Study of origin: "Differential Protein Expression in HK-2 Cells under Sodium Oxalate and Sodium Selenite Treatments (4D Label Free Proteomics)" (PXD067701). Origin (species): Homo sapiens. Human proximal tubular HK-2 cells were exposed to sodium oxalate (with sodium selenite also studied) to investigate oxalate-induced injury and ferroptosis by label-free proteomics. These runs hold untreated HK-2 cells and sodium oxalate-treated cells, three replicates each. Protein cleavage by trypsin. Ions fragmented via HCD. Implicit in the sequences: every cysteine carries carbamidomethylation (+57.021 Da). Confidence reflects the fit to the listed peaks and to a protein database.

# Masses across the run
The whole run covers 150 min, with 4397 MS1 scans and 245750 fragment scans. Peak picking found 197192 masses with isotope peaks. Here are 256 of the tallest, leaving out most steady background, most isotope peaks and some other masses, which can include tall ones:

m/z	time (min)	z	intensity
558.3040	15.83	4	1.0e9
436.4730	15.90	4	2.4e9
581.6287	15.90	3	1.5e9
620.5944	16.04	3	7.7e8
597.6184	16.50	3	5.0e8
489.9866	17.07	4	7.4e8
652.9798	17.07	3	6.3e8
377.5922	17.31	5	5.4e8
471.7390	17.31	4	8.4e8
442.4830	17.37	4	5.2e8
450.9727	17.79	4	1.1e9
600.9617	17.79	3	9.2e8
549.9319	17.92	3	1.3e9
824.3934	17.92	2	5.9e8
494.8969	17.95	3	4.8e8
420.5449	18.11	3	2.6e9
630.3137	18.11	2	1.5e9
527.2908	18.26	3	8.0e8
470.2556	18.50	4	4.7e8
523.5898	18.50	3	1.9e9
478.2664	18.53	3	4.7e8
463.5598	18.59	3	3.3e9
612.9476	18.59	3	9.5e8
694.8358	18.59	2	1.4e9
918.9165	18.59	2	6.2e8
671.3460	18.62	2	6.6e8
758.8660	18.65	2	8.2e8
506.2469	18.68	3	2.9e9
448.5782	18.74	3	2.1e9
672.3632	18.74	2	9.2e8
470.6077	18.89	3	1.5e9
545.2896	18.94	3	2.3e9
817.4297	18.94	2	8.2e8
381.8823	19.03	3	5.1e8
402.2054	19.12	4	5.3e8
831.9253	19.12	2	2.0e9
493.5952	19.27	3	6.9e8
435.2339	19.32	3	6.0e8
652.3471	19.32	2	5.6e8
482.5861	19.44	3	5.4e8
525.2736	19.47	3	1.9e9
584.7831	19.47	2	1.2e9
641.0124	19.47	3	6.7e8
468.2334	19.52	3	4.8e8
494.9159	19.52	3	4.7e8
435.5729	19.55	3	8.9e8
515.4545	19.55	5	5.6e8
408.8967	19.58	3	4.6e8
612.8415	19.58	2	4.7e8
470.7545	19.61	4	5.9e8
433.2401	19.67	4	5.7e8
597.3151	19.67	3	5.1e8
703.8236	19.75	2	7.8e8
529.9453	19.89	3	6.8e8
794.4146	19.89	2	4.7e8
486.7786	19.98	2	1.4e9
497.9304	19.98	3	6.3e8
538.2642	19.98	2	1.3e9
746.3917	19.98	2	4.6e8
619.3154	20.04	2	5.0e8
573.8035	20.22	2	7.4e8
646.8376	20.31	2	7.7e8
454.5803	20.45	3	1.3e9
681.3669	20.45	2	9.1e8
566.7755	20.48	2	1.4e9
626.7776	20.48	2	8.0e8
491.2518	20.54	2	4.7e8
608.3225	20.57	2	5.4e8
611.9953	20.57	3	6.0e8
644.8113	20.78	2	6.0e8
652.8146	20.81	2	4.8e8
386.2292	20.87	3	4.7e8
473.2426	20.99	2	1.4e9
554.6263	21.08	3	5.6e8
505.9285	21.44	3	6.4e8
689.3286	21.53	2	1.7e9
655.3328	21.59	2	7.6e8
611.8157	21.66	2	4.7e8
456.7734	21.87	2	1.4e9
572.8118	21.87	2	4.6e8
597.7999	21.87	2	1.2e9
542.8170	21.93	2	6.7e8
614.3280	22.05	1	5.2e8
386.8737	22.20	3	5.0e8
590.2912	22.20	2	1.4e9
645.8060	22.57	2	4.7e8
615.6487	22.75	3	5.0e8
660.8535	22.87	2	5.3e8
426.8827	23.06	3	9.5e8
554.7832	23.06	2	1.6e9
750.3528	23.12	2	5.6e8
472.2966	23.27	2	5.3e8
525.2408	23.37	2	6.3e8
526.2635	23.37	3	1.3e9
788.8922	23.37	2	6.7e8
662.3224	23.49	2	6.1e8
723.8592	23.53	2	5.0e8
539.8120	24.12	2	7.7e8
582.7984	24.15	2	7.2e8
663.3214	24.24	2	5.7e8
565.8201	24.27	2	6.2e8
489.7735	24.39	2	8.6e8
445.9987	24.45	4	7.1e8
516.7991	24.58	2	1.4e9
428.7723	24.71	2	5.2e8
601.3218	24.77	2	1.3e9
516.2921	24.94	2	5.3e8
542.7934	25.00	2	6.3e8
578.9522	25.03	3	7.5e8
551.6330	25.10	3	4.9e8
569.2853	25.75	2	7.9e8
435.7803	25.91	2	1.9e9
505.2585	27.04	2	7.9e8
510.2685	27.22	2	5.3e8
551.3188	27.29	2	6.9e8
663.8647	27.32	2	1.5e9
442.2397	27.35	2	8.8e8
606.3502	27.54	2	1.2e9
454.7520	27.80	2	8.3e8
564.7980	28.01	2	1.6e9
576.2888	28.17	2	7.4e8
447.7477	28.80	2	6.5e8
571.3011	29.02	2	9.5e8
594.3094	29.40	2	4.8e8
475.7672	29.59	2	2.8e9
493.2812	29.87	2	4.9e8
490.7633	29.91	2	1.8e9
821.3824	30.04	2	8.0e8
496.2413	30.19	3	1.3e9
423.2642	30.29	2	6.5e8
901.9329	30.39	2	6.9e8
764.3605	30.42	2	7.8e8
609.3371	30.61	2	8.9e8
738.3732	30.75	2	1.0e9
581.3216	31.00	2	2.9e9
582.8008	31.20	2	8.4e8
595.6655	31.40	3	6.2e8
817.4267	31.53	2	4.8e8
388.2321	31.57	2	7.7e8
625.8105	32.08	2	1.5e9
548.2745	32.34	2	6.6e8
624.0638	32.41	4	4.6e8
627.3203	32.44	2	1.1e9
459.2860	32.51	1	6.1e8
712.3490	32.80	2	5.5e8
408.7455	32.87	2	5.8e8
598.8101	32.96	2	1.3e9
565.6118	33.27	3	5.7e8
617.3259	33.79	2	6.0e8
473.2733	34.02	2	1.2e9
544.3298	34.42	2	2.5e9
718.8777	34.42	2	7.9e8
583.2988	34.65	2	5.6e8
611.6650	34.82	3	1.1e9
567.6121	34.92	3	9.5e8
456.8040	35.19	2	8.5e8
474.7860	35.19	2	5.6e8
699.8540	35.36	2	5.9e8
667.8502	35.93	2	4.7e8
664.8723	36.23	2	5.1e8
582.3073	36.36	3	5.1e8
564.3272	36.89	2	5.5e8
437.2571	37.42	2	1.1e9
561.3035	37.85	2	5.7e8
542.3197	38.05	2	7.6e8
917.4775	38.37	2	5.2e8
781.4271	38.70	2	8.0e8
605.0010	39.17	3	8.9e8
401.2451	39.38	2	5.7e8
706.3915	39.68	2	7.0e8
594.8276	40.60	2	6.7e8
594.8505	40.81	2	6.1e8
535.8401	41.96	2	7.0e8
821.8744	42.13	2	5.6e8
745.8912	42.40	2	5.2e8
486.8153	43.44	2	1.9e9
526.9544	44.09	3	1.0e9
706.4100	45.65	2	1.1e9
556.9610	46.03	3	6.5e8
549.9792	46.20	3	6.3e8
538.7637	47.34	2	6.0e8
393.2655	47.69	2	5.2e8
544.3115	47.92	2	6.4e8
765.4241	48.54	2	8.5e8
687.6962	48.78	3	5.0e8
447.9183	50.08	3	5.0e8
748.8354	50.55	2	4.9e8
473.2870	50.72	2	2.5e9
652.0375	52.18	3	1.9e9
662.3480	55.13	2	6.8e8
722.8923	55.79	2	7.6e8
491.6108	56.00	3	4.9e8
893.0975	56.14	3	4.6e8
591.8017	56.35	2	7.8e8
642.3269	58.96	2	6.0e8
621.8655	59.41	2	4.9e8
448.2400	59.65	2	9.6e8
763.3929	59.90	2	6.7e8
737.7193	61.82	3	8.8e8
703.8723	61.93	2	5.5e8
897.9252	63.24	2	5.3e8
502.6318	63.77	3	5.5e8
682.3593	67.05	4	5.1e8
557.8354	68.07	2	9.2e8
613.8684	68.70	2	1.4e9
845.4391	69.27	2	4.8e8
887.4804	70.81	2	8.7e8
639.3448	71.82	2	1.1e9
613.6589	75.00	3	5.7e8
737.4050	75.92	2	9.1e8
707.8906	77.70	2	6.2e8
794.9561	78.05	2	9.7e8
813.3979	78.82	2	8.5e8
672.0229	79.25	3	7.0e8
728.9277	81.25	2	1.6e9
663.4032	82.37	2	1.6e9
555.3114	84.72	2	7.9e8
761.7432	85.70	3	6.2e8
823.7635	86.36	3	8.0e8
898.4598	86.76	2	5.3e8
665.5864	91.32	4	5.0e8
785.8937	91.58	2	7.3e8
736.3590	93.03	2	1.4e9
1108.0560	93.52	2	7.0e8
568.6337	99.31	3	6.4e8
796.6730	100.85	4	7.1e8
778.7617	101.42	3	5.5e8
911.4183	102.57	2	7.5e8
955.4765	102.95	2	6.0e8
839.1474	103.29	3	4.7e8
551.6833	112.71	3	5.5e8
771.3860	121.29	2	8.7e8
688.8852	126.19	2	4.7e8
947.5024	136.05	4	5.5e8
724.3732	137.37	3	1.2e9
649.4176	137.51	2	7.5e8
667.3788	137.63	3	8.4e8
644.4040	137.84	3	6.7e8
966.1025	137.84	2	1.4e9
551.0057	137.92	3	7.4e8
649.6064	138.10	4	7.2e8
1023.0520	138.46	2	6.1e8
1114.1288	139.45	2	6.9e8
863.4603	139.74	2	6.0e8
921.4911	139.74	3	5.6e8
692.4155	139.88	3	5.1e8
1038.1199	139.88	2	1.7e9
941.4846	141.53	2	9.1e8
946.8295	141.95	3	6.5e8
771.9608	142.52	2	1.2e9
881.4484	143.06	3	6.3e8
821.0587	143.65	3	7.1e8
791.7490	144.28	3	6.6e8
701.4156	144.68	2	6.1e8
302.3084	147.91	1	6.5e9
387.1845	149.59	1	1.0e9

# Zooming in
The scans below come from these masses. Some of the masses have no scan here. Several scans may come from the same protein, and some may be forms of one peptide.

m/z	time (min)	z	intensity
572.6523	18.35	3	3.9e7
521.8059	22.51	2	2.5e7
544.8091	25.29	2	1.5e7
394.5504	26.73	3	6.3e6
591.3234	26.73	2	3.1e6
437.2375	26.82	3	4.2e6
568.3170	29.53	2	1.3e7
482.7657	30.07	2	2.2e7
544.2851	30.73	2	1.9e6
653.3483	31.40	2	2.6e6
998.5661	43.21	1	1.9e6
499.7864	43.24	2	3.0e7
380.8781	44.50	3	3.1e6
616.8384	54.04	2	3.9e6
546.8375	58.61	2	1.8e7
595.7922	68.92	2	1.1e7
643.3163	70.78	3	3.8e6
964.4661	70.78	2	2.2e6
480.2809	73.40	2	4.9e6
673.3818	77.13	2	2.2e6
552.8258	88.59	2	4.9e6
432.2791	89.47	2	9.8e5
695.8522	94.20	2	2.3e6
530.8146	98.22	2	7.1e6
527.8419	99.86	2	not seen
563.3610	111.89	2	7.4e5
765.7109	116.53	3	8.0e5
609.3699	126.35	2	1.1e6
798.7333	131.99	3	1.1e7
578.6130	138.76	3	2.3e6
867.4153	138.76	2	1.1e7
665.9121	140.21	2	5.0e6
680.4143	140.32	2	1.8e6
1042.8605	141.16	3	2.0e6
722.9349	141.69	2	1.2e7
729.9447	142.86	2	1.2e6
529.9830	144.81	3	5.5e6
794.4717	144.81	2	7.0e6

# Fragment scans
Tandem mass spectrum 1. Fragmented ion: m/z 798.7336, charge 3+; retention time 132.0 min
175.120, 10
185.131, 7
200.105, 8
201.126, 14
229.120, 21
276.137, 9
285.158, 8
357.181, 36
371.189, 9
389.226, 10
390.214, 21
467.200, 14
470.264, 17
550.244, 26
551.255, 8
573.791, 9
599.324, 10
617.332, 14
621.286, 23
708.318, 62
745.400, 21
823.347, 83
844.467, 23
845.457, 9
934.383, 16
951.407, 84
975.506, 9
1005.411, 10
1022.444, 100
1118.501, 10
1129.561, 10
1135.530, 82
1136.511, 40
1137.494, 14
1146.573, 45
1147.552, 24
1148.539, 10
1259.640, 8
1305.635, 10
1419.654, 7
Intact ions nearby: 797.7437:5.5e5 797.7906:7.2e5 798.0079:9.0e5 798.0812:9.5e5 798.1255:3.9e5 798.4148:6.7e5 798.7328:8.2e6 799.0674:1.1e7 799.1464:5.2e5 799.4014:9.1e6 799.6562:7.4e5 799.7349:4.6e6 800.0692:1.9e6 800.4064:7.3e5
Fragment ions: 175.120 = y1 +R | 390.214 = y3 +SQ | 550.244 = y4 +C | 621.286 = y5 +A | 708.318 = y6 +S | 823.347 = y7 +D | 951.407 = y8 +Q | 1022.444 = y9 +A | 1135.530 = y10 +L | 1305.635 = y12 +GI | 229.120 = b2 +VE | 357.181 = b3 +Q | 470.264 = b4 +L | 617.332 = b5 +F | 745.400 = b6 +Q | 844.467 = b7 +V | 975.506 = b8 +M | 1146.573 = b10 +NG | 934.383 = y8-NH3 | 467.200 = y8-H2O++ | 1005.411 = y9-NH3 | 1118.501 = y10-NH3 | 599.324 = b5-H2O | 1129.561 = b10-NH3 | 201.126 = a2 | 185.131 = LA internal | 200.105 = AQ internal | 276.137 = FQ internal | 285.158 = NGI internal | 389.226 = QLF internal
Suggested sequence: VEQLFQVMNGILAQDSACSQR
ID confidence: 99%

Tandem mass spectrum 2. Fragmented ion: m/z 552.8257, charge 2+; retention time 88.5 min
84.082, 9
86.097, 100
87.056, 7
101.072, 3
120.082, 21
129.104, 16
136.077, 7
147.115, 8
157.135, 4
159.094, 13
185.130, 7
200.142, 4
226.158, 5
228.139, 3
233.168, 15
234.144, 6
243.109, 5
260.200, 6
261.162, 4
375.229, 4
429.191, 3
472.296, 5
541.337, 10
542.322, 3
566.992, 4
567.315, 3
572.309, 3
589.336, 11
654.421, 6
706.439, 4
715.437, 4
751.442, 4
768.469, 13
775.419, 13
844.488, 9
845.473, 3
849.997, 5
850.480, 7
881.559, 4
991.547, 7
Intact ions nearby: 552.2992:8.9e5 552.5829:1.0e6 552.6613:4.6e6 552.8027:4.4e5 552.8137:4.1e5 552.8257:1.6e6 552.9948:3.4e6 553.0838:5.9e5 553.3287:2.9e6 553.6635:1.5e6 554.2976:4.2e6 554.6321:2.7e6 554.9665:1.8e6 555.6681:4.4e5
Fragment ions: 147.115 = y1 +K | 260.200 = y2 +L | 375.229 = y3 +D | 715.437 = y6 +NLI | 844.488 = y7 +E | 991.547 = y8 +F | 261.162 = b2 +IF | 129.104 = y1-H2O | 233.168 = a2 | 200.142 = NL-CO internal | 228.139 = NL internal | 84.082 = imm(K-NH3) | 86.097 = imm(L/I) | 87.056 = imm(N) | 120.082 = imm(F)
Suggested sequence: IFENLIDLK
ID confidence: 90%

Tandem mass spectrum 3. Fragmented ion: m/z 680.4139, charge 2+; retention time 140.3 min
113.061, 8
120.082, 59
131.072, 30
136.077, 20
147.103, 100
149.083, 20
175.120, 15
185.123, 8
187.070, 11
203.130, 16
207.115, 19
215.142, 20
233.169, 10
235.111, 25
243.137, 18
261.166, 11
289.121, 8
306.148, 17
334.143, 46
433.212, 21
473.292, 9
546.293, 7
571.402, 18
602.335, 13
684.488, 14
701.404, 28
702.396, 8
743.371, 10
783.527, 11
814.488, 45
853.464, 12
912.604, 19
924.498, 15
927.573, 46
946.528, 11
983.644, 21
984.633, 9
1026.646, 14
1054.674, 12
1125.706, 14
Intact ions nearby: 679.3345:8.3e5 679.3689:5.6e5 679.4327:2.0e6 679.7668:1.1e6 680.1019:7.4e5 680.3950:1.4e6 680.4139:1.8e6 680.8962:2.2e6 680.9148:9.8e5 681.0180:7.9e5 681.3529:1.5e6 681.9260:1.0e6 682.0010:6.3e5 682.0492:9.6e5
Fragment ions: 175.120 = y1 +R | 571.402 = y5 | 684.488 = y6 +L | 912.604 = y8 +EV | 983.644 = y9 +A | 1054.674 = y10 +A | 1125.706 = y11 +A | 235.111 = b2 +YA | 306.148 = b3 +A | 207.115 = a2 | 136.077 = imm(Y)
Suggested sequence: YAAAAEVLGLILR
ID confidence: 99%

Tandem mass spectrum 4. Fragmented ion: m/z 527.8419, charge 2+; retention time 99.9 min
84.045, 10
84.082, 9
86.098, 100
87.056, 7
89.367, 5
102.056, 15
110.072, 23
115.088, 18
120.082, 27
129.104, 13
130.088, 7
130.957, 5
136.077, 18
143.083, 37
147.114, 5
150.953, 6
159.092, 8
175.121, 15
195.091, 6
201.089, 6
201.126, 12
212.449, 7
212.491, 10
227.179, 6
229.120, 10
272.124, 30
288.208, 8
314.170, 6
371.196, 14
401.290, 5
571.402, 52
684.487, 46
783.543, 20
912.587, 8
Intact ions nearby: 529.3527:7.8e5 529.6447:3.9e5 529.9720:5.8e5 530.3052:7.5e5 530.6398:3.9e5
Compared with scan 3, the neutral mass is about 305.14 Da lighter. Recurring here: scan 3's y1, y5, y6 and y8.
Fragment ions: 175.121 = y1 +R | 288.208 = y2 +L | 401.290 = y3 +I | 571.402 = y5 +GL | 684.487 = y6 +L | 783.543 = y7 +V | 912.587 = y8 +E | 143.083 = b2 +AA | 272.124 = b3 +E | 371.196 = b4 +V | 115.088 = a2 | 201.089 = AE internal | 201.126 = EV-CO internal | 227.179 = LI internal | 229.120 = EV internal | 84.045 = imm(E-H2O) | 86.098 = imm(L/I) | 102.056 = imm(E)
Suggested sequence: AAEVLGLILR
ID confidence: 99%

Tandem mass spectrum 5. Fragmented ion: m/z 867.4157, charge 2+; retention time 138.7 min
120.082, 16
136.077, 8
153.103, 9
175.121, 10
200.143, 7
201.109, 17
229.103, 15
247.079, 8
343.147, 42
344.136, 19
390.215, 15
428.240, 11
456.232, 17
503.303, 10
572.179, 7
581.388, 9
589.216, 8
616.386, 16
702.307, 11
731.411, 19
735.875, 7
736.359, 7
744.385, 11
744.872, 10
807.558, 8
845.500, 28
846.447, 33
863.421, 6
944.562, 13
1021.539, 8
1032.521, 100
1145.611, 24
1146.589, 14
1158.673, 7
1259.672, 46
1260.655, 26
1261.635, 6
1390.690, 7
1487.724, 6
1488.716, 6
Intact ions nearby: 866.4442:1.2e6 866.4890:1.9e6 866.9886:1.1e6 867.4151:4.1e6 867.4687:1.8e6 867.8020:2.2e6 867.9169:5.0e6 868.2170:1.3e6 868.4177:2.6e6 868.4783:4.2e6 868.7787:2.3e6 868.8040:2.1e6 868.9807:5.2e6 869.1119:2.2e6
Fragment ions: 175.121 = y1 +R | 390.215 = y3 +TN | 503.303 = y4 +I | 616.386 = y5 +I | 731.411 = y6 +D | 846.447 = y7 +D | 1032.521 = y8 +W | 1145.611 = y9 +I | 1259.672 = y10 +N | 1390.690 = y11 +M | 1487.724 = y12 +P | 744.385 = y12++ | 247.079 = b2 +MD | 344.136 = b3 +P | 589.216 = b5 +MN | 702.307 = b6 +I | 735.875 = y12-NH3++ | 572.179 = b5-NH3 | 201.109 = PM-CO internal | 229.103 = PM internal | 343.147 = PMN internal | 456.232 = PMNI internal | 1488.716 = y12 isotope
Suggested sequence: MDPMNIWDDIITNR
ID confidence: 99%

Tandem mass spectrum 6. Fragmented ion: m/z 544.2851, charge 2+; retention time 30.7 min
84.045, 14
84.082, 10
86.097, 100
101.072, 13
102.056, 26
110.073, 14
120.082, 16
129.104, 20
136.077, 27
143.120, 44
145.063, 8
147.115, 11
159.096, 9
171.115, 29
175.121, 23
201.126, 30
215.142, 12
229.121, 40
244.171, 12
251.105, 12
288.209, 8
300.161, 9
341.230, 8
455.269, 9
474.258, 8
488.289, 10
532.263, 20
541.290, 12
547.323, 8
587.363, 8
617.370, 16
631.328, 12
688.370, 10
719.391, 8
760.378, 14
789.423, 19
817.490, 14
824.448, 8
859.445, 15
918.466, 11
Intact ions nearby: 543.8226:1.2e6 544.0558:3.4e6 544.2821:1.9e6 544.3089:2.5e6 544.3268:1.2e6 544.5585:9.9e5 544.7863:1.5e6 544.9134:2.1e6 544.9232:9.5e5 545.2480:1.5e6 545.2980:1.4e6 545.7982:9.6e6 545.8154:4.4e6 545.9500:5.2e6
Fragment ions: 175.121 = y1 +R | 532.263 = y4 +PME | 631.328 = y5 +V | 760.378 = y6 +E | 859.445 = y7 +V | 229.121 = b2 +VE | 201.126 = a2 | 84.045 = imm(E-H2O) | 102.056 = imm(E)
Suggested sequence: VEVEVPMER
ID confidence: 99%

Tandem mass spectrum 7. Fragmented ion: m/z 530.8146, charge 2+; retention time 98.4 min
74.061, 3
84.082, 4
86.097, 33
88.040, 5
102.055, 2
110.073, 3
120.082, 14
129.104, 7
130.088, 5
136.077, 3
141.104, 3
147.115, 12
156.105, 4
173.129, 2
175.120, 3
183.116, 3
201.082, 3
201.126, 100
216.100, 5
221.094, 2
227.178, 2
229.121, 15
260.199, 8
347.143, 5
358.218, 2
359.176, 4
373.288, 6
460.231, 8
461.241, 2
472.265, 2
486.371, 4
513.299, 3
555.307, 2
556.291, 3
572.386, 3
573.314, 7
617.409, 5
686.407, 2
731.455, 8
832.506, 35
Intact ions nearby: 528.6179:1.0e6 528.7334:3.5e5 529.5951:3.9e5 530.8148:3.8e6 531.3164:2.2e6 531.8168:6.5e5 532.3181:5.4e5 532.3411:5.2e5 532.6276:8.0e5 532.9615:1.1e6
Fragment ions: 147.115 = y1 +K | 260.199 = y2 +L | 373.288 = y3 +L | 486.371 = y4 +L | 617.409 = y5 +M | 731.455 = y6 +N | 832.506 = y7 +T | 229.121 = b2 +DI | 129.104 = y1-H2O | 130.088 = y1-NH3 | 88.040 = a1 | 201.126 = a2 | 216.100 = TN internal | 227.178 = LL internal | 347.143 = TNM internal | 358.218 = MLL internal | 359.176 = NML internal | 472.265 = NMLL internal | 74.061 = imm(T) | 84.082 = imm(K-NH3) | 86.097 = imm(L/I)
Suggested sequence: DITNMLLLK
ID confidence: 99%

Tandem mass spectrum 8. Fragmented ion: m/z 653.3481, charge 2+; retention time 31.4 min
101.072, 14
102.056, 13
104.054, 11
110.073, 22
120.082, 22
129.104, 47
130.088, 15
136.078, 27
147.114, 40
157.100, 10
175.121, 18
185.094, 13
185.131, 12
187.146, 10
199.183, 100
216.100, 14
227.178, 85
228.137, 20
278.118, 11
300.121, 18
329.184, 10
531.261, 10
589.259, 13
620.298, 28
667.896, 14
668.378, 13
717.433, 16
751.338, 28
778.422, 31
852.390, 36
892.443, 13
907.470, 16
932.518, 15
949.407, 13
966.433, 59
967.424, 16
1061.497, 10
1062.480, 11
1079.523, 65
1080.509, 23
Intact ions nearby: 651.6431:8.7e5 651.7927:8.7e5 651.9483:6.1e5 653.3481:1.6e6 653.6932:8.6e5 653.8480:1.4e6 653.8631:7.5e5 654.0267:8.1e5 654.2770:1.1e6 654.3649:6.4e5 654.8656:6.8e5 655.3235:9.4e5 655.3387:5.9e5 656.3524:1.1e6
Fragment ions: 147.114 = y1 +K | 620.298 = y5 | 751.338 = y6 +M | 852.390 = y7 +T | 966.433 = y8 +N | 1079.523 = y9 +L | 227.178 = b2 +LL | 129.104 = y1-H2O | 130.088 = y1-NH3 | 949.407 = y8-NH3 | 531.261 = y9-H2O++ | 199.183 = a2 | 216.100 = NT internal | 228.137 = LN internal | 329.184 = LNT internal | 101.072 = imm(Q) | 102.056 = imm(E) | 104.054 = imm(M)
Suggested sequence: LLLNTMSQEEK
ID confidence: 99%

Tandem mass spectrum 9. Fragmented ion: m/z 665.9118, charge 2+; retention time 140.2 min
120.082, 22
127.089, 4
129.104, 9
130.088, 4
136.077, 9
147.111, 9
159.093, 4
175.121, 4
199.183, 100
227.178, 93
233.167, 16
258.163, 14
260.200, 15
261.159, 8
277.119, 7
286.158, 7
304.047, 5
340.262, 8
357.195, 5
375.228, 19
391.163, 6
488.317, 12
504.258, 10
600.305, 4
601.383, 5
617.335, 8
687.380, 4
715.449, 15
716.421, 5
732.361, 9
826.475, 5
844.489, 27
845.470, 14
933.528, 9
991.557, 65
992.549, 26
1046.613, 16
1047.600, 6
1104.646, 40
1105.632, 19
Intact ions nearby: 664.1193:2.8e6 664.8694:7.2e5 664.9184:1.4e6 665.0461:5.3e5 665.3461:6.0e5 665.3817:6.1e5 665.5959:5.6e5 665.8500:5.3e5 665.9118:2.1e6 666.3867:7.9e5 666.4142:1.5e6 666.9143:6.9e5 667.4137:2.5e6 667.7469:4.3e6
Relative to scan 2, the neutral mass is about 226.17 Da heavier. Shared peaks include that scan's y1, y2, y3, y6, y7 and y8.
Fragment ions: 147.111 = y1 +K | 260.200 = y2 +L | 375.228 = y3 +D | 488.317 = y4 +I | 715.449 = y6 +NL | 844.489 = y7 +E | 991.557 = y8 +F | 1104.646 = y9 +I | 227.178 = b2 +LL | 340.262 = b3 +I | 129.104 = y1-H2O | 130.088 = y1-NH3 | 826.475 = b7-NH3 | 199.183 = a2 | 391.163 = FEN internal | 120.082 = imm(F)
Suggested sequence: LLIFENLIDLK
ID confidence: 99%

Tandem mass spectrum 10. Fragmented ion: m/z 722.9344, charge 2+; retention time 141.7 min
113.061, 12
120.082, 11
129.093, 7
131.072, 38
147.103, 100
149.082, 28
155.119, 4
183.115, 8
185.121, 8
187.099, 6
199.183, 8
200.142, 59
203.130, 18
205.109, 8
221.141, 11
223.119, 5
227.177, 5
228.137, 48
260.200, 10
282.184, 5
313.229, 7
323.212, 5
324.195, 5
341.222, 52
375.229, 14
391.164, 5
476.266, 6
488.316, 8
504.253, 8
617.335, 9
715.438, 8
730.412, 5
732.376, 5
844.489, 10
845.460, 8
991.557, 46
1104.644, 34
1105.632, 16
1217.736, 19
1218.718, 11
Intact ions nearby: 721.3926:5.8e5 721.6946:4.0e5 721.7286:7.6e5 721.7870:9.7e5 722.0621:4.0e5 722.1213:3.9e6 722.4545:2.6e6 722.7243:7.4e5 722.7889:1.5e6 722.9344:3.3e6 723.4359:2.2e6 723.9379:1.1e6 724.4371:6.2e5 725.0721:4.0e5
Relative to scan 9, the neutral mass is about 114.05 Da heavier. Recurring here: scan 9's y2, y3, y4, y6, y7, y8 and y9. Shifted by that mass: scan 9's b2 to 341.222 (b3 here).
Fragment ions: 260.200 = y2 +LK | 375.229 = y3 +D | 488.316 = y4 +I | 715.438 = y6 +NL | 844.489 = y7 +E | 991.557 = y8 +F | 1104.644 = y9 +I | 1217.736 = y10 +L | 228.137 = b2 +NL | 341.222 = b3 +L | 323.212 = b3-H2O | 324.195 = b3-NH3 | 200.142 = a2 | 313.229 = a3 | 199.183 = LL-CO internal | 227.177 = LL internal | 391.164 = FEN internal | 504.253 = IFEN internal | 120.082 = imm(F)
Suggested sequence: NLLIFENLIDLK
ID confidence: 99%

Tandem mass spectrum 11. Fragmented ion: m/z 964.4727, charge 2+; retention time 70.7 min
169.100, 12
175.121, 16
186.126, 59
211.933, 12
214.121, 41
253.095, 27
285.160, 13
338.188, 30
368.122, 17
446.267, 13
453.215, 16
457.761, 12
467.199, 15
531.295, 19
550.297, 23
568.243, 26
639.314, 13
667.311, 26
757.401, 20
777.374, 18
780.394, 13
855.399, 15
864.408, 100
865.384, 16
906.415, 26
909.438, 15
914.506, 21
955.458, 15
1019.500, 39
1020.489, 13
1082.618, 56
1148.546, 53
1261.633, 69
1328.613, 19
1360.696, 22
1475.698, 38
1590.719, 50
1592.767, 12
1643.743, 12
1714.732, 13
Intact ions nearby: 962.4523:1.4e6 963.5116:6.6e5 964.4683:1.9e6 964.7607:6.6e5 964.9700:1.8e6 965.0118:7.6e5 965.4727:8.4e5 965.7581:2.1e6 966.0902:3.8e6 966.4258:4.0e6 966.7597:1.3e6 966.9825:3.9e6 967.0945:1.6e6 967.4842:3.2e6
Fragment ions: 175.121 = y1 +R | 531.295 = y4 +ELN | 777.374 = y6 +MD | 906.415 = y7 +E | 1019.500 = y8 +L | 1148.546 = y9 +E | 1261.633 = y10 +L | 1360.696 = y11 +V | 1475.698 = y12 +D | 1590.719 = y13 +D | 864.408 = y14++ +H | 338.188 = b3 +TVH | 453.215 = b4 +D | 568.243 = b5 +D | 667.311 = b6 +V | 780.394 = b7 +L | 909.438 = b8 +E | 855.399 = y14-H2O++ | 639.314 = a6 | 955.458 = precursor-H2O++ | 253.095 = HD internal | 368.122 = HDD internal
Suggested sequence: TVHDDVLELEMDELNR
ID confidence: 99%

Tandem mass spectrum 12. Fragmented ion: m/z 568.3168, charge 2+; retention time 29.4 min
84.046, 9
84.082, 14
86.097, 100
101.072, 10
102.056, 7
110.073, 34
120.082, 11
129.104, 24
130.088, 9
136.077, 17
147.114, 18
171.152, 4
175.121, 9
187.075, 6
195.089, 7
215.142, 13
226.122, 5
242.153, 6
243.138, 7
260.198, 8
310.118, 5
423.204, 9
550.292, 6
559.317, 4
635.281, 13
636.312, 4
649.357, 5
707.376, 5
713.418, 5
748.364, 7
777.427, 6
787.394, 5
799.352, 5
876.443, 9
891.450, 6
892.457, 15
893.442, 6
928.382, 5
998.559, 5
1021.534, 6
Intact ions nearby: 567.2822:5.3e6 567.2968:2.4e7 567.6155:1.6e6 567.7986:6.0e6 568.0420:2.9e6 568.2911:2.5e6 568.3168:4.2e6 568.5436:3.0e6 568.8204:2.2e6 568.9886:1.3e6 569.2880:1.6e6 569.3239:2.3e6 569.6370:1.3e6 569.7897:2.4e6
Fragment ions: 147.114 = y1 +K | 260.198 = y2 +I | 713.418 = y6 | 998.559 = y9 +GDL | 195.089 = b2 +HG | 310.118 = b3 +D | 423.204 = b4 +L | 635.281 = b6 +PD | 748.364 = b7 +I | 129.104 = y1-H2O | 130.088 = y1-NH3 | 559.317 = precursor-H2O++ | 242.153 = IQ internal | 84.046 = imm(Q-NH3) | 84.082 = imm(K-NH3) | 86.097 = imm(L/I) | 101.072 = imm(Q) | 110.073 = imm(H)
Suggested sequence: HGDLPDIQIK
ID confidence: 99%

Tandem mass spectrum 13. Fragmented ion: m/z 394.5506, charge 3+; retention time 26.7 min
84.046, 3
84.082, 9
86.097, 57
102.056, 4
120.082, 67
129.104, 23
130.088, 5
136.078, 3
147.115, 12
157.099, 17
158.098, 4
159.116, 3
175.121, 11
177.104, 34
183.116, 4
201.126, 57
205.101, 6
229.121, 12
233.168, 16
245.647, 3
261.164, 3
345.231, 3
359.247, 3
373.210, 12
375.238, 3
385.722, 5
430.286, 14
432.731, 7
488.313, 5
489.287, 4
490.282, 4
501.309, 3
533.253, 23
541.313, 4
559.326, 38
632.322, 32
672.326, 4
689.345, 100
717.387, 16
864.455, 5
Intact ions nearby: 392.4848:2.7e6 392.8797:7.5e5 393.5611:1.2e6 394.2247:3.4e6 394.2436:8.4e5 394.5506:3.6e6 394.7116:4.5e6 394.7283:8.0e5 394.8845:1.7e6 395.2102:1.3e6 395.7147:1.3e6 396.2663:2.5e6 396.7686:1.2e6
Fragment ions: 147.115 = y1 +K | 373.210 = y3 +PE | 501.309 = y4 +K | 717.387 = y6 +SE | 864.455 = y7 +F | 432.731 = y7++ | 205.101 = b2 +GF | 129.104 = y1-H2O | 130.088 = y1-NH3 | 177.104 = a2 | 84.046 = imm(E-H2O) | 84.082 = imm(K-NH3) | 86.097 = imm(L/I) | 102.056 = imm(E) | 120.082 = imm(F)
Suggested sequence: GFLFSEKPEK
ID confidence: 95%

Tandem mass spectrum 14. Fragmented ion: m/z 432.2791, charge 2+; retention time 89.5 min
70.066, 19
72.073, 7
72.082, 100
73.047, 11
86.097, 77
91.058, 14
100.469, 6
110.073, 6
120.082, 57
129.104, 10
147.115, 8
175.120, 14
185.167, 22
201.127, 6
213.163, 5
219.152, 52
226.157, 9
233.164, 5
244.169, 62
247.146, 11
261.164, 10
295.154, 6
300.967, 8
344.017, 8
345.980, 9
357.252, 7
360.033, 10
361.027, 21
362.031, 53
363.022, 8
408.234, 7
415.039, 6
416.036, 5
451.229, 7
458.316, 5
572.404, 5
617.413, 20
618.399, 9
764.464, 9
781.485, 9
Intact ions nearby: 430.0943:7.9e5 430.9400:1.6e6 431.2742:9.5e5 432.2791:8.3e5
Fragment ions: 147.115 = y1 +K | 244.169 = y2 +P | 357.252 = y3 +L | 617.413 = y5 +FL | 764.464 = y6 +F | 247.146 = b2 +VF | 129.104 = y1-H2O | 226.157 = y2-H2O | 219.152 = a2 | 261.164 = FL internal | 408.234 = FFL internal | 70.066 = imm(P) | 72.082 = imm(V) | 86.097 = imm(L/I) | 120.082 = imm(F)
Suggested sequence: VFFLLPK
ID confidence: 95%

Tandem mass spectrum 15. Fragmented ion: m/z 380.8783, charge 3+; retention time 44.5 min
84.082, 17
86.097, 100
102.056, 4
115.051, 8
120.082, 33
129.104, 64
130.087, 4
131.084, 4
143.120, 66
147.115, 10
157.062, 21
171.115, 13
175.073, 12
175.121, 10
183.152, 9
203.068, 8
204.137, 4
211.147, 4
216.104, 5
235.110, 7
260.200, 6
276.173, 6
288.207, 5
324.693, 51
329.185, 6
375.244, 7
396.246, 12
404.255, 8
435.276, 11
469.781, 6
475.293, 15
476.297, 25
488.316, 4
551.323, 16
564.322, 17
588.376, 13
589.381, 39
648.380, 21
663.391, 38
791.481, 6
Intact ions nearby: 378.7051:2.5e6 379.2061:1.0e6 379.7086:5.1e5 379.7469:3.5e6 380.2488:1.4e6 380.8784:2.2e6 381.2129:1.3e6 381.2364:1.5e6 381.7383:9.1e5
Fragment ions: 175.121 = y1 +R | 288.207 = y2 +L | 435.276 = y3 +F | 564.322 = y4 +E | 663.391 = y5 +V | 791.481 = y6 +K | 396.246 = y6++ | 469.781 = y7++ +F | 203.068 = b2 +SD | 175.073 = a2 | 375.244 = FKV internal | 84.082 = imm(K-NH3) | 86.097 = imm(L/I) | 102.056 = imm(E) | 120.082 = imm(F)
Suggested sequence: SDFKVEFLR
ID confidence: 99%

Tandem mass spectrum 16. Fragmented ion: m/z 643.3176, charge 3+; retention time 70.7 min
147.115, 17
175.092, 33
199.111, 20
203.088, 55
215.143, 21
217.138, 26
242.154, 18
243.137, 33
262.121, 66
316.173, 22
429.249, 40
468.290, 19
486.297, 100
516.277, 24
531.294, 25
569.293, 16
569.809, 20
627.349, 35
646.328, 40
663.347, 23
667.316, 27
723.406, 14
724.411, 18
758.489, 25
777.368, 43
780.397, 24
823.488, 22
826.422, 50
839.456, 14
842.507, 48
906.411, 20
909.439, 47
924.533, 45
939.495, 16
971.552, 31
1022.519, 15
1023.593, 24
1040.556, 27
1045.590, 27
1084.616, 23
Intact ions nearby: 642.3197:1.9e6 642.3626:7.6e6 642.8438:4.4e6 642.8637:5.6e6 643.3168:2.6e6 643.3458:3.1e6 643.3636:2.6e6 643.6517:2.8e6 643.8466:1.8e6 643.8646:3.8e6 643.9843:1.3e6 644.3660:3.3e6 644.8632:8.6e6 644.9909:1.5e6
The same neutral mass as scan 11, at another charge and at about the same time. Shared peaks include scan 11's b6, b7, b8, y4, y6 and y7.
Fragment ions: 531.294 = y4 | 646.328 = y5 +D | 777.368 = y6 +M | 906.411 = y7 +E | 667.316 = b6 | 780.397 = b7 +L | 909.439 = b8 +E | 1022.519 = b9 +L
Suggested sequence: TVHDDVLELEMDELNR
ID confidence: 90%

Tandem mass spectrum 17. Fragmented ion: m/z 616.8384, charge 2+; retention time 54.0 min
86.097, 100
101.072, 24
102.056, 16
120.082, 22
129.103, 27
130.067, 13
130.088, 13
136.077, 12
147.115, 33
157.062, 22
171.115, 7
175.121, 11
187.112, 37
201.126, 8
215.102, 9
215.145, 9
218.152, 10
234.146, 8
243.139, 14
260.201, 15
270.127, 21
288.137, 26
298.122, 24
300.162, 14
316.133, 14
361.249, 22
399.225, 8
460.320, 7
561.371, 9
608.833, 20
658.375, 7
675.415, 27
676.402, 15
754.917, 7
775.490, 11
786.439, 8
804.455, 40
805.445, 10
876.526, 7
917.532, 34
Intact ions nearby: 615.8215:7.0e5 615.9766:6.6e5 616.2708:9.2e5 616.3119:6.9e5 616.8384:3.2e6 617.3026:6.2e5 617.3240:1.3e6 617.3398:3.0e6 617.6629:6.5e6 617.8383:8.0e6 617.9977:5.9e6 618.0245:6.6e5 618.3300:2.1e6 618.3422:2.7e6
Fragment ions: 147.115 = y1 +K | 260.201 = y2 +L | 361.249 = y3 +T | 460.320 = y4 +V | 561.371 = y5 +T | 675.415 = y6 +N | 804.455 = y7 +E | 917.532 = y8 +L | 316.133 = b2 +EW | 129.103 = y1-H2O | 130.088 = y1-NH3 | 658.375 = y6-NH3 | 786.439 = y7-H2O | 298.122 = b2-H2O | 102.056 = a1 | 288.137 = a2 | 201.126 = TV internal | 86.097 = imm(L/I)
Suggested sequence: EWLENTVTLK
ID confidence: 99%

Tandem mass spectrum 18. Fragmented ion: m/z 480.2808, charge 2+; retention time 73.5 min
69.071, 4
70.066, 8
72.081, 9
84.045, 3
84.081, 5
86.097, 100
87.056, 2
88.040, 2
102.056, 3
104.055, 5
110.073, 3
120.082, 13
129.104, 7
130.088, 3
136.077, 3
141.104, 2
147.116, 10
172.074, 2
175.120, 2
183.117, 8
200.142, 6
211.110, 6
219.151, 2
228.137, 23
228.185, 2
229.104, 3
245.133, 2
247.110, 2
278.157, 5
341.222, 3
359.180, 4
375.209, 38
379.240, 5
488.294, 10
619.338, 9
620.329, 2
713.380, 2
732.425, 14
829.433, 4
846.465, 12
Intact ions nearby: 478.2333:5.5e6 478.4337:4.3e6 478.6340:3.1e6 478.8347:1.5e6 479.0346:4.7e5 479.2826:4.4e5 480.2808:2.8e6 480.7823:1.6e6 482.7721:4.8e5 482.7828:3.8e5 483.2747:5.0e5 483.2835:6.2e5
Fragment ions: 147.116 = y1 +K | 278.157 = y2 +M | 375.209 = y3 +P | 488.294 = y4 +L | 619.338 = y5 +M | 732.425 = y6 +L | 846.465 = y7 +N | 228.137 = b2 +IN | 341.222 = b3 +L | 129.104 = y1-H2O | 130.088 = y1-NH3 | 829.433 = y7-NH3 | 211.110 = b2-NH3 | 200.142 = a2 | 229.104 = PM internal | 245.133 = LM internal | 359.180 = NLM internal | 70.066 = imm(P) | 84.081 = imm(K-NH3) | 86.097 = imm(L/I) | 87.056 = imm(N) | 104.055 = imm(M)
Suggested sequence: INLMLPMK
ID confidence: 99%

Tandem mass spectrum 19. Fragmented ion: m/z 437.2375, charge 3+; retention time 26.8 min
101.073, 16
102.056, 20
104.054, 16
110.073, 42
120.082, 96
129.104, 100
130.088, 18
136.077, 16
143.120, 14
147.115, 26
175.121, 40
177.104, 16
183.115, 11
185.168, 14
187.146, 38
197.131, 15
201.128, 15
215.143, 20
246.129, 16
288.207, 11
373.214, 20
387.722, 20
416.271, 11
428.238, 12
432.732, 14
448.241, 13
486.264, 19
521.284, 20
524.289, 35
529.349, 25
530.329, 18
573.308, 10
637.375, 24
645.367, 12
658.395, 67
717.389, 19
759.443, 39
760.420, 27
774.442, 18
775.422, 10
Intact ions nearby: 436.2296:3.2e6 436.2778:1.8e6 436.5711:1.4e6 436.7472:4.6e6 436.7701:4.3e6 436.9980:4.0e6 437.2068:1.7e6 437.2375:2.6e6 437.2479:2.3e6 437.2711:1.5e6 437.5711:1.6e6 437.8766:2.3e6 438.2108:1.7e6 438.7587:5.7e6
Compared with scan 13, this peptide measures about 128.06 Da heavier. Recurring here: that scan's y1, y3, y6 and y7++.
Fragment ions: 147.115 = y1 +K | 373.214 = y3 +PE | 717.389 = y6 +SEK | 432.732 = y7++ +F | 129.104 = y1-H2O | 130.088 = y1-NH3 | 101.073 = a1 | 102.056 = imm(E) | 120.082 = imm(F)
Suggested sequence: QGFLFSEKPEK
ID confidence: 55%
Other candidates: something else (45%)

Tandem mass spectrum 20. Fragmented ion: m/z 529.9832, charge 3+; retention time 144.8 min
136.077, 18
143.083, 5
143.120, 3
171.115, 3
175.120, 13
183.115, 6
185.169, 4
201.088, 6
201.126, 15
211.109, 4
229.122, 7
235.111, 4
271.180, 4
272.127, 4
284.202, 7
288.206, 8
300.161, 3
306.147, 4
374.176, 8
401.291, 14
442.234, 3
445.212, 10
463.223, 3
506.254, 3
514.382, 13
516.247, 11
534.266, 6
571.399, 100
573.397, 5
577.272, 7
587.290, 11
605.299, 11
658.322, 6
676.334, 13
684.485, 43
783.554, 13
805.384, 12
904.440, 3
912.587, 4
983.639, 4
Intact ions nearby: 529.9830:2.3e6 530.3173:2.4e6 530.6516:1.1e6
Against scan 3, this peptide measures about 228.11 Da heavier. The peaks in common include that scan's y1, y5, y6, y8 and y9. Moved by the same mass: scan 3's b2 to 463.223 (b4 here), b3 to 534.266 (b5 here).
Fragment ions: 175.120 = y1 +R | 288.206 = y2 +L | 401.291 = y3 +I | 514.382 = y4 +L | 571.399 = y5 +G | 684.485 = y6 +L | 783.554 = y7 +V | 912.587 = y8 +E | 983.639 = y9 +A | 229.122 = b2 +EV | 463.223 = b4 +YA | 534.266 = b5 +A | 605.299 = b6 +A | 676.334 = b7 +A | 805.384 = b8 +E | 904.440 = b9 +V | 271.180 = y2-NH3 | 211.109 = b2-H2O | 374.176 = b3-H2O | 445.212 = b4-H2O | 516.247 = b5-H2O | 587.290 = b6-H2O | 658.322 = b7-H2O | 201.126 = a2 | 143.083 = AA internal | 143.120 = LG-CO internal | 171.115 = LG internal | 201.088 = AE internal | 235.111 = YA internal | 272.127 = AAE internal | 284.202 = LGL internal | 306.147 = YAA internal | 136.077 = imm(Y)
Suggested sequence: EVYAAAAEVLGLILR
ID confidence: 99%

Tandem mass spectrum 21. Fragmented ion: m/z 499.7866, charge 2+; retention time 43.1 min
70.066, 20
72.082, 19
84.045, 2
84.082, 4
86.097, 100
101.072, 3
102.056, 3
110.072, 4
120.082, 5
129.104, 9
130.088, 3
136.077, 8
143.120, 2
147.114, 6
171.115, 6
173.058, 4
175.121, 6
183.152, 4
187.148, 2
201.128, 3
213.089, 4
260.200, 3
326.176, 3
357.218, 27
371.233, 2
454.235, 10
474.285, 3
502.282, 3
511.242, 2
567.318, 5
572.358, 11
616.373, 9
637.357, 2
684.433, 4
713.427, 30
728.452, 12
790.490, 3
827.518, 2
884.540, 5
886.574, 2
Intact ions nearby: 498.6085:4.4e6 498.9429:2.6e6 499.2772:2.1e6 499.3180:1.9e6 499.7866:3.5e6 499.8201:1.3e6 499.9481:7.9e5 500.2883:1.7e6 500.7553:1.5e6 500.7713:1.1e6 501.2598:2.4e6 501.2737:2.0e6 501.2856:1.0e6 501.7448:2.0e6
Compared with scan 12, the neutral mass is about 137.06 Da lighter. The peaks in common include that scan's y1, y2 and y6. Moved by the same mass: that scan's b3 to 173.058 (b2 here).
Fragment ions: 147.114 = y1 +K | 260.200 = y2 +I | 616.373 = y5 +DIQ | 713.427 = y6 +P | 357.218 = y6++ | 173.058 = b2 +GD | 129.104 = y1-H2O | 130.088 = y1-NH3 | 371.233 = y3-NH3 | 213.089 = PD internal | 326.176 = DLP internal | 454.235 = PDIQ internal | 567.318 = PDIQI internal | 70.066 = imm(P) | 84.045 = imm(Q-NH3) | 84.082 = imm(K-NH3) | 86.097 = imm(L/I) | 101.072 = imm(Q)
Suggested sequence: GDLPDIQIK
ID confidence: 99%

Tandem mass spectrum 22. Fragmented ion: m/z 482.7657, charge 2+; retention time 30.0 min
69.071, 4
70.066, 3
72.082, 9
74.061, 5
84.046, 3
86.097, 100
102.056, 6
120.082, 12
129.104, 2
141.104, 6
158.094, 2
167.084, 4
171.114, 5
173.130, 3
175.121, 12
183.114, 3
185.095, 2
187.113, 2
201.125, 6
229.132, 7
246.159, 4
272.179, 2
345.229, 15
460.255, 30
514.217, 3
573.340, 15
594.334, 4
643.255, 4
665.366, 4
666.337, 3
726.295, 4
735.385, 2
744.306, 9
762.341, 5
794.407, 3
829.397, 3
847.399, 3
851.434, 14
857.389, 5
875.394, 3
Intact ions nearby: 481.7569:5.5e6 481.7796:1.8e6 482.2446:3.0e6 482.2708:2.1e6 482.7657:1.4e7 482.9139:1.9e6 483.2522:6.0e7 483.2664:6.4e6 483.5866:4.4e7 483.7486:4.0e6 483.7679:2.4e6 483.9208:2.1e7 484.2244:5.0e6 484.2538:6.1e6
Fragment ions: 175.121 = y1 +R | 665.366 = y5 | 794.407 = y6 +E | 851.434 = y7 +G | 171.114 = b2 +IG | 158.094 = y1-NH3 | 72.082 = imm(V) | 84.046 = imm(E-H2O) | 86.097 = imm(L/I) | 102.056 = imm(E)
Suggested sequence: IGEYDVLR
ID confidence: 98%

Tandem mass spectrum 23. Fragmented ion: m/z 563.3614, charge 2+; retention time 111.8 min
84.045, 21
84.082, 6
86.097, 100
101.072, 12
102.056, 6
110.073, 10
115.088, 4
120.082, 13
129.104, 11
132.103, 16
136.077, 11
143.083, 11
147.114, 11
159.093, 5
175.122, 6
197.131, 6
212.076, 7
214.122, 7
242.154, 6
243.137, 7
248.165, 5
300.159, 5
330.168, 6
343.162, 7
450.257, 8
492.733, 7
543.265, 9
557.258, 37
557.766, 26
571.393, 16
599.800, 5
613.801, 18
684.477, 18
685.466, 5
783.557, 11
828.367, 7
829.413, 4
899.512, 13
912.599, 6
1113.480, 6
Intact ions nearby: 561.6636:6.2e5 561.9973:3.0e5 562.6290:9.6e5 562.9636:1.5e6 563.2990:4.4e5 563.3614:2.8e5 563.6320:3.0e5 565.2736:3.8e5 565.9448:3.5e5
Against scan 4, the neutral mass is about 71.04 Da heavier. Shared peaks include scan 4's b2, y1, y5, y6, y7 and y8. Moved by the same mass: that scan's b3 to 343.162 (b4 here).
Fragment ions: 175.122 = y1 +R | 571.393 = y5 | 684.477 = y6 +L | 783.557 = y7 +V | 912.599 = y8 +E | 143.083 = b2 +AA | 214.122 = b3 +A | 343.162 = b4 +E | 115.088 = a2 | 300.159 = AEV internal | 84.045 = imm(E-H2O) | 86.097 = imm(L/I) | 102.056 = imm(E)
Suggested sequence: AAAEVLGLILR
ID confidence: 99%

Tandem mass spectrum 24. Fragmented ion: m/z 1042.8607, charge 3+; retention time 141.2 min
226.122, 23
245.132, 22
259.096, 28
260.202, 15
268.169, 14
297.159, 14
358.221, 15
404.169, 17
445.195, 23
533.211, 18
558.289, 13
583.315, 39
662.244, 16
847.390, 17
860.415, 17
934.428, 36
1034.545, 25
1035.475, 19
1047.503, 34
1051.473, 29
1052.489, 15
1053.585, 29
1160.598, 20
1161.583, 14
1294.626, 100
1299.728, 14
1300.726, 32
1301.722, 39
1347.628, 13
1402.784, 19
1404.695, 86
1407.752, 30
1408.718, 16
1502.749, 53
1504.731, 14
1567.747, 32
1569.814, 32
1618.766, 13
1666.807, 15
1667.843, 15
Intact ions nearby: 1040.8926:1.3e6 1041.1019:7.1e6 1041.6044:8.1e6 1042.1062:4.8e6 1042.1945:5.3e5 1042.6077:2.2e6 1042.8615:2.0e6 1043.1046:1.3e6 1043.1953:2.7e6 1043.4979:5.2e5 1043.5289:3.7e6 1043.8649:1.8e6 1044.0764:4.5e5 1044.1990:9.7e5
Fragment ions: 847.390 = y7 | 934.428 = y8 +S | 1047.503 = y9 +I | 1160.598 = y10 +I | 1404.695 = y12 +PF | 1567.747 = y13 +Y | 1666.807 = y14 +V | 445.195 = b4 | 558.289 = b5 +I | 1051.473 = b9 | 1347.628 = b12 +PQA | 297.159 = PQA internal
Suggested sequence: SVEEITDNYPQAIVYPFIISSESYSFK
ID confidence: 90%

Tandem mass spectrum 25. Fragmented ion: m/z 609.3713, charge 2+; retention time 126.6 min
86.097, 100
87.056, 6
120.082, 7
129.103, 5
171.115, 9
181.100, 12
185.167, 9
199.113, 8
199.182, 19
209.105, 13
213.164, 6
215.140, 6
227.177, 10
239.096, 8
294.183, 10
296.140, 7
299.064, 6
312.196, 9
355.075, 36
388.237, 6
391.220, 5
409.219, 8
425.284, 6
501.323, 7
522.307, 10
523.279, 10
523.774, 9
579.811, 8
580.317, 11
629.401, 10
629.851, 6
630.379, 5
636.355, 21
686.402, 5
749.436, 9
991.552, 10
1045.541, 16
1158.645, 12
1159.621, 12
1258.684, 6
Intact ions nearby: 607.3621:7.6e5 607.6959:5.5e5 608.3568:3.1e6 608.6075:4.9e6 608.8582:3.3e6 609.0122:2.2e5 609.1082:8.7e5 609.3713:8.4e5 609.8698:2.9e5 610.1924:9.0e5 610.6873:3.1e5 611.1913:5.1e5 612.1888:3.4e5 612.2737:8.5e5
Fragment ions: none made
Suggested sequence: no reliable match

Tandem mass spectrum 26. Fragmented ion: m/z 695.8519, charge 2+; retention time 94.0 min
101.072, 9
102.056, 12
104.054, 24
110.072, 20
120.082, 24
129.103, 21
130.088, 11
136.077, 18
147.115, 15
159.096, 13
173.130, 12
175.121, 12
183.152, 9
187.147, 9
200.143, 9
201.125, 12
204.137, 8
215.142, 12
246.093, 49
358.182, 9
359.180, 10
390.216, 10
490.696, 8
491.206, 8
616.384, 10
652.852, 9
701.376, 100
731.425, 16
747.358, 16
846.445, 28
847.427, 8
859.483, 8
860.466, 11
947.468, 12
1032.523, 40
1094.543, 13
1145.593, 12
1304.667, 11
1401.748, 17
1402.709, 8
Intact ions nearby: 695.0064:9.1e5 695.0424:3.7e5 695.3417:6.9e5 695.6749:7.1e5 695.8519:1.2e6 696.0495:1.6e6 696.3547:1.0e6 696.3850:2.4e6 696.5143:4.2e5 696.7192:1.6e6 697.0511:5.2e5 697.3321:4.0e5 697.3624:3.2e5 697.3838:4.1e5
Against scan 5, the neutral mass is about 343.13 Da lighter. Recurring here: that scan's y1, y3, y5, y6, y7, y8 and y9. Shifted by that mass: scan 5's b5 to 246.093 (b2 here), b6 to 359.180 (b3 here).
Fragment ions: 175.121 = y1 +R | 390.216 = y3 +TN | 616.384 = y5 +II | 731.425 = y6 +D | 846.445 = y7 +D | 1032.523 = y8 +W | 1145.593 = y9 +I | 246.093 = b2 +MN | 359.180 = b3 +I | 104.054 = imm(M) | 159.096 = imm(W)
Suggested sequence: MNIWDDIITNR
ID confidence: 99%

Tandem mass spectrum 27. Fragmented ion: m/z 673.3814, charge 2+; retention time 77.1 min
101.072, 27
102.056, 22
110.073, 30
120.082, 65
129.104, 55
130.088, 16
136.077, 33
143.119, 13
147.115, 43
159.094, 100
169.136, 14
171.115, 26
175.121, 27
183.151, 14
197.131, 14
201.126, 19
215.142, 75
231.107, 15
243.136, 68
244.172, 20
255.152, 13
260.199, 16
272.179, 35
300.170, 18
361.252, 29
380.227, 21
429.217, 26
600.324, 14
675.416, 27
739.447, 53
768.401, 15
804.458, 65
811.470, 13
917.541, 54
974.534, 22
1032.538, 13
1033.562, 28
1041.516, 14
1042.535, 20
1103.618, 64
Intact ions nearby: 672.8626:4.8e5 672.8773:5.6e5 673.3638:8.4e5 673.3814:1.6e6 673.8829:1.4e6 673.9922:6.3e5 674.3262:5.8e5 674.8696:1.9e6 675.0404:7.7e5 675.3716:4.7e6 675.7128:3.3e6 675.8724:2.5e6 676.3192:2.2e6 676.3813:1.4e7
Relative to scan 17, this peptide measures about 113.09 Da heavier. The peaks in common include that scan's y1, y2, y3, y6, y7 and y8. Moved by the same mass: scan 17's b2 to 429.217 (b3 here).
Fragment ions: 147.115 = y1 +K | 260.199 = y2 +L | 361.252 = y3 +T | 675.416 = y6 +NTV | 804.458 = y7 +E | 917.541 = y8 +L | 1103.618 = y9 +W | 243.136 = b2 +IE | 429.217 = b3 +W | 129.104 = y1-H2O | 130.088 = y1-NH3 | 272.179 = y5-H2O++ | 215.142 = a2 | 201.126 = TV internal | 102.056 = imm(E) | 159.094 = imm(W)
Suggested sequence: IEWLENTVTLK
ID confidence: 99%

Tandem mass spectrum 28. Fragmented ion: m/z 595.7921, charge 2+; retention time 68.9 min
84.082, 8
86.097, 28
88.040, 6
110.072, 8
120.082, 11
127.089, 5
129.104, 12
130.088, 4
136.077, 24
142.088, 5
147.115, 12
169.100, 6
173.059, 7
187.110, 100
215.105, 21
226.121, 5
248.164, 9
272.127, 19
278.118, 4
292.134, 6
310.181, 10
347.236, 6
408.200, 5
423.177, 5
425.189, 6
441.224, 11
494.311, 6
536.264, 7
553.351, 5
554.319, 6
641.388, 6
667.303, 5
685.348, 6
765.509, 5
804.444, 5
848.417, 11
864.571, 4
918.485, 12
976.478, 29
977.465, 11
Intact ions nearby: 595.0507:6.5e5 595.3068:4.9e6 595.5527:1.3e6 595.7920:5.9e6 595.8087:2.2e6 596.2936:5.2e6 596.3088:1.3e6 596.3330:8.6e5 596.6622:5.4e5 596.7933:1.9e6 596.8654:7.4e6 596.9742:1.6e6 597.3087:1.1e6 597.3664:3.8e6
Fragment ions: 147.115 = y1 +K | 310.181 = y2 +Y | 441.224 = y3 +M | 685.348 = y5 +ML | 848.417 = y6 +Y | 976.478 = y8 +GA | 215.105 = b2 +DV | 272.127 = b3 +G | 129.104 = y1-H2O | 130.088 = y1-NH3 | 88.040 = a1 | 187.110 = a2 | 292.134 = GAY internal | 408.200 = YML internal | 423.177 = GAYM internal | 84.082 = imm(K-NH3) | 86.097 = imm(L/I) | 136.077 = imm(Y)
Suggested sequence: DVGAYMLMYK
ID confidence: 99%

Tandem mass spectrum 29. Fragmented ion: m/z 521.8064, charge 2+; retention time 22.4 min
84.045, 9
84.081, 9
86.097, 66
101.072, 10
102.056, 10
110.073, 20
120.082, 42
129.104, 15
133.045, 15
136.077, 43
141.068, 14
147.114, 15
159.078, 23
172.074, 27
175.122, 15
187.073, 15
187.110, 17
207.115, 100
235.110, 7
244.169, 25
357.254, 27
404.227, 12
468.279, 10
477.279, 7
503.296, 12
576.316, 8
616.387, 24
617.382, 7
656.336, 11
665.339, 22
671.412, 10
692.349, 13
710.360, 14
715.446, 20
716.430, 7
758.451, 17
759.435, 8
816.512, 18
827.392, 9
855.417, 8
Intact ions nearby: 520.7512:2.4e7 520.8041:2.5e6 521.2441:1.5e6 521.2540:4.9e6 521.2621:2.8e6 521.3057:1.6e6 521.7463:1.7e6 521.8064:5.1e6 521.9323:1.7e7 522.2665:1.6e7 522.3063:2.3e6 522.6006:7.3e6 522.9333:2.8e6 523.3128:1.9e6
Fragment ions: 147.114 = y1 +K | 357.254 = y3 +PL | 671.412 = y6 +SQV | 758.451 = y7 +S | 172.074 = b2 +GN | 129.104 = y1-H2O | 84.045 = imm(Q-NH3) | 84.081 = imm(K-NH3) | 86.097 = imm(L/I) | 101.072 = imm(Q)
Suggested sequence: GNLSSQVPLK
ID confidence: 99%

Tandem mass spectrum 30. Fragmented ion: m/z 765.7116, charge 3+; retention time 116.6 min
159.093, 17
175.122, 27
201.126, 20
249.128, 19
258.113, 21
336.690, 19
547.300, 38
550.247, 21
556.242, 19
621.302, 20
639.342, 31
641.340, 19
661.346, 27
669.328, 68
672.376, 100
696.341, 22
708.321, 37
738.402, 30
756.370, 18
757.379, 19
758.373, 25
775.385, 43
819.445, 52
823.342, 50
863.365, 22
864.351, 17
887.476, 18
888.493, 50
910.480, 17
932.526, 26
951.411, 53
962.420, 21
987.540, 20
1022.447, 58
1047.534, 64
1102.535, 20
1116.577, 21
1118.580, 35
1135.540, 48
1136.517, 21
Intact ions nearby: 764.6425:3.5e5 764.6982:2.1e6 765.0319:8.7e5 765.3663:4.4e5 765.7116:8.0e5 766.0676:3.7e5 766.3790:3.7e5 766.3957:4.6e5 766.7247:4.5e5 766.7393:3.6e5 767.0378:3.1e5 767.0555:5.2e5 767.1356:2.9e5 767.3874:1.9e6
Compared with scan 1, this peptide measures about 99.07 Da lighter. Recurring here: that scan's y1, y4, y6, y7, y8, y9 and y10. Shifted by that mass: that scan's b3 to 258.113 (b2 here).
Fragment ions: 175.122 = y1 +R | 550.247 = y4 +CSQ | 708.321 = y6 +SA | 823.342 = y7 +D | 951.411 = y8 +Q | 1022.447 = y9 +A | 1135.540 = y10 +L | 258.113 = b2 +EQ
Suggested sequence: EQLFQVMNGILAQDSACSQR
ID confidence: 90%

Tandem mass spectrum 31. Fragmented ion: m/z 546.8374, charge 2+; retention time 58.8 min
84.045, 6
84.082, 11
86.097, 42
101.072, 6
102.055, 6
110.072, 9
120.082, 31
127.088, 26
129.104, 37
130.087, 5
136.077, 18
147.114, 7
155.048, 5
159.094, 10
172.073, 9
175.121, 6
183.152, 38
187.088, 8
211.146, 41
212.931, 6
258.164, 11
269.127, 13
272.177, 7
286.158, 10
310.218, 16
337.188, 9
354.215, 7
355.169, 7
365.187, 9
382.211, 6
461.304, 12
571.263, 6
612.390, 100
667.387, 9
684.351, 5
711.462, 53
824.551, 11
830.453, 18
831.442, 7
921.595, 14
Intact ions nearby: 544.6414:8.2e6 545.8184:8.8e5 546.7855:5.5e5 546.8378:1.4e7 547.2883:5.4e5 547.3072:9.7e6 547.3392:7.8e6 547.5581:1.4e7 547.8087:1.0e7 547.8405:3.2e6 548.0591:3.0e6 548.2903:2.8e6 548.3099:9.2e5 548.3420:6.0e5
Fragment ions: 175.121 = y1 +R | 612.390 = y5 | 711.462 = y6 +V | 824.551 = y7 +I | 921.595 = y8 +P | 461.304 = y8++ | 172.073 = b2 +GN | 269.127 = b3 +P | 382.211 = b4 +I | 155.048 = b2-NH3 | 365.187 = b4-NH3 | 354.215 = a4 | 183.152 = PI-CO internal | 211.146 = PI internal | 310.218 = PIV internal | 86.097 = imm(L/I)
Suggested sequence: GNPIVPLNIR
ID confidence: 99%

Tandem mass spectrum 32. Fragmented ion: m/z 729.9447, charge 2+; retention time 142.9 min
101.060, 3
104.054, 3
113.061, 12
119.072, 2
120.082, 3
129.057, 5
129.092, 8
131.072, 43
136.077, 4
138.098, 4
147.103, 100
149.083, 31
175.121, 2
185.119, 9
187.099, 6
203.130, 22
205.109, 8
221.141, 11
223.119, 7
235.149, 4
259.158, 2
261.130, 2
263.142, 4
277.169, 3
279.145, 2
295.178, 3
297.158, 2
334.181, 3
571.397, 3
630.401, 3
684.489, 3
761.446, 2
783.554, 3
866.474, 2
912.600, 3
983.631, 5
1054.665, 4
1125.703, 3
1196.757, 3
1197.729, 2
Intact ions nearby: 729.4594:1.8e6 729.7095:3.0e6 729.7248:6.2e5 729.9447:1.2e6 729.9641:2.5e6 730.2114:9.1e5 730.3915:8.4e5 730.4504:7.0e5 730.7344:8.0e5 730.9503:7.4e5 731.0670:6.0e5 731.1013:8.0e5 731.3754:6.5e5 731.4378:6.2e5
Against scan 3, this peptide measures about 99.06 Da heavier. Shared peaks include that scan's y1, y5, y6, y8, y9, y10 and y11. Moved by the same mass: scan 3's b2 to 334.181 (b3 here).
Fragment ions: 175.121 = y1 +R | 571.397 = y5 | 684.489 = y6 +L | 783.554 = y7 +V | 912.600 = y8 +E | 983.631 = y9 +A | 1054.665 = y10 +A | 1125.703 = y11 +A | 1196.757 = y12 +A | 263.142 = b2 +VY | 334.181 = b3 +A | 235.149 = a2 | 136.077 = imm(Y)
Suggested sequence: VYAAAAEVLGLILR
ID confidence: 90%

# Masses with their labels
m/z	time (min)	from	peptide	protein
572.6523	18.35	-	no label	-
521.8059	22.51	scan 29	GNLSSQVPLK	PRKDC
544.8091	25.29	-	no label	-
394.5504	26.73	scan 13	GFLFSEKPEK	PRKDC
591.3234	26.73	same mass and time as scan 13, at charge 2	GFLFSEKPEK	PRKDC
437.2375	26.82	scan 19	QGFLFSEKPEK (uncertain)	PRKDC, if the peptide is right
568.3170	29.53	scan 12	HGDLPDIQIK	PRKDC
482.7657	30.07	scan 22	IGEYDVLR	PRKDC
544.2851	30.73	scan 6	VEVEVPMER	PRKDC
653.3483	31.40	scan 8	LLLNTMSQEEK	PRKDC
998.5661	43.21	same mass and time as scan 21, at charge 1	GDLPDIQIK	PRKDC
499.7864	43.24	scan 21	GDLPDIQIK	PRKDC
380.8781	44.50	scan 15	SDFKVEFLR	PRKDC
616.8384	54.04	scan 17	EWLENTVTLK	PRKDC
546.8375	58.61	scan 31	GNPIVPLNIR	PRKDC
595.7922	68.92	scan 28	DVGAYMLMYK	PRKDC
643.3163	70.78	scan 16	TVHDDVLELEMDELNR	PRKDC
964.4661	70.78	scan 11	TVHDDVLELEMDELNR	PRKDC
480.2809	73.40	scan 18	INLMLPMK	PRKDC
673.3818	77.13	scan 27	IEWLENTVTLK	PRKDC
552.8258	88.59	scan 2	IFENLIDLK	PRKDC
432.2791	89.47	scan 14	VFFLLPK	PRKDC
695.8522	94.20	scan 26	MNIWDDIITNR	PRKDC
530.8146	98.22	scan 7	DITNMLLLK	PRKDC
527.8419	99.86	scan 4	AAEVLGLILR	PRKDC
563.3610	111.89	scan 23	AAAEVLGLILR	PRKDC
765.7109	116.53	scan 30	EQLFQVMNGILAQDSACSQR	PRKDC
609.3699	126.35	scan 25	no label	-
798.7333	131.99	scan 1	VEQLFQVMNGILAQDSACSQR	PRKDC
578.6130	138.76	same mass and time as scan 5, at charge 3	MDPMNIWDDIITNR	PRKDC
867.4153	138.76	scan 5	MDPMNIWDDIITNR	PRKDC
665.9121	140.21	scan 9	LLIFENLIDLK	PRKDC
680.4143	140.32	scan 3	YAAAAEVLGLILR	PRKDC
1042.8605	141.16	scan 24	SVEEITDNYPQAIVYPFIISSESYSFK	PRKDC
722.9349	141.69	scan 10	NLLIFENLIDLK	PRKDC
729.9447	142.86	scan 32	VYAAAAEVLGLILR	PRKDC
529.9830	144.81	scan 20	EVYAAAAEVLGLILR	PRKDC
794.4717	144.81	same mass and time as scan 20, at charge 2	EVYAAAAEVLGLILR	PRKDC

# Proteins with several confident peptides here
- Scans 1, 2, 3, 4, 5, 6, 7, 8, 9, 10, 11, 12, 13, 14, 15, 16, 17, 18, 20, 21, 22, 23, 24, 26, 27, 28, 29, 30, 31 and 32: 29 peptides of DNA-dependent protein kinase catalytic subunit (PRKDC, P78527). These scans cover residues 1964-1985, 1992-2000, 2075-2090, 2134-2143, 2314-2328, 2382-2388, 2777-2786, 2933-2940, 3149-3158, 3173-3186, 3517-3543, 3661-3669, 3688-3696, 3764-3784, 3803-3813, 3815-3825, 3851-3860 and 3968-3975 of its 4128 residues. Scan 19 may belong here too.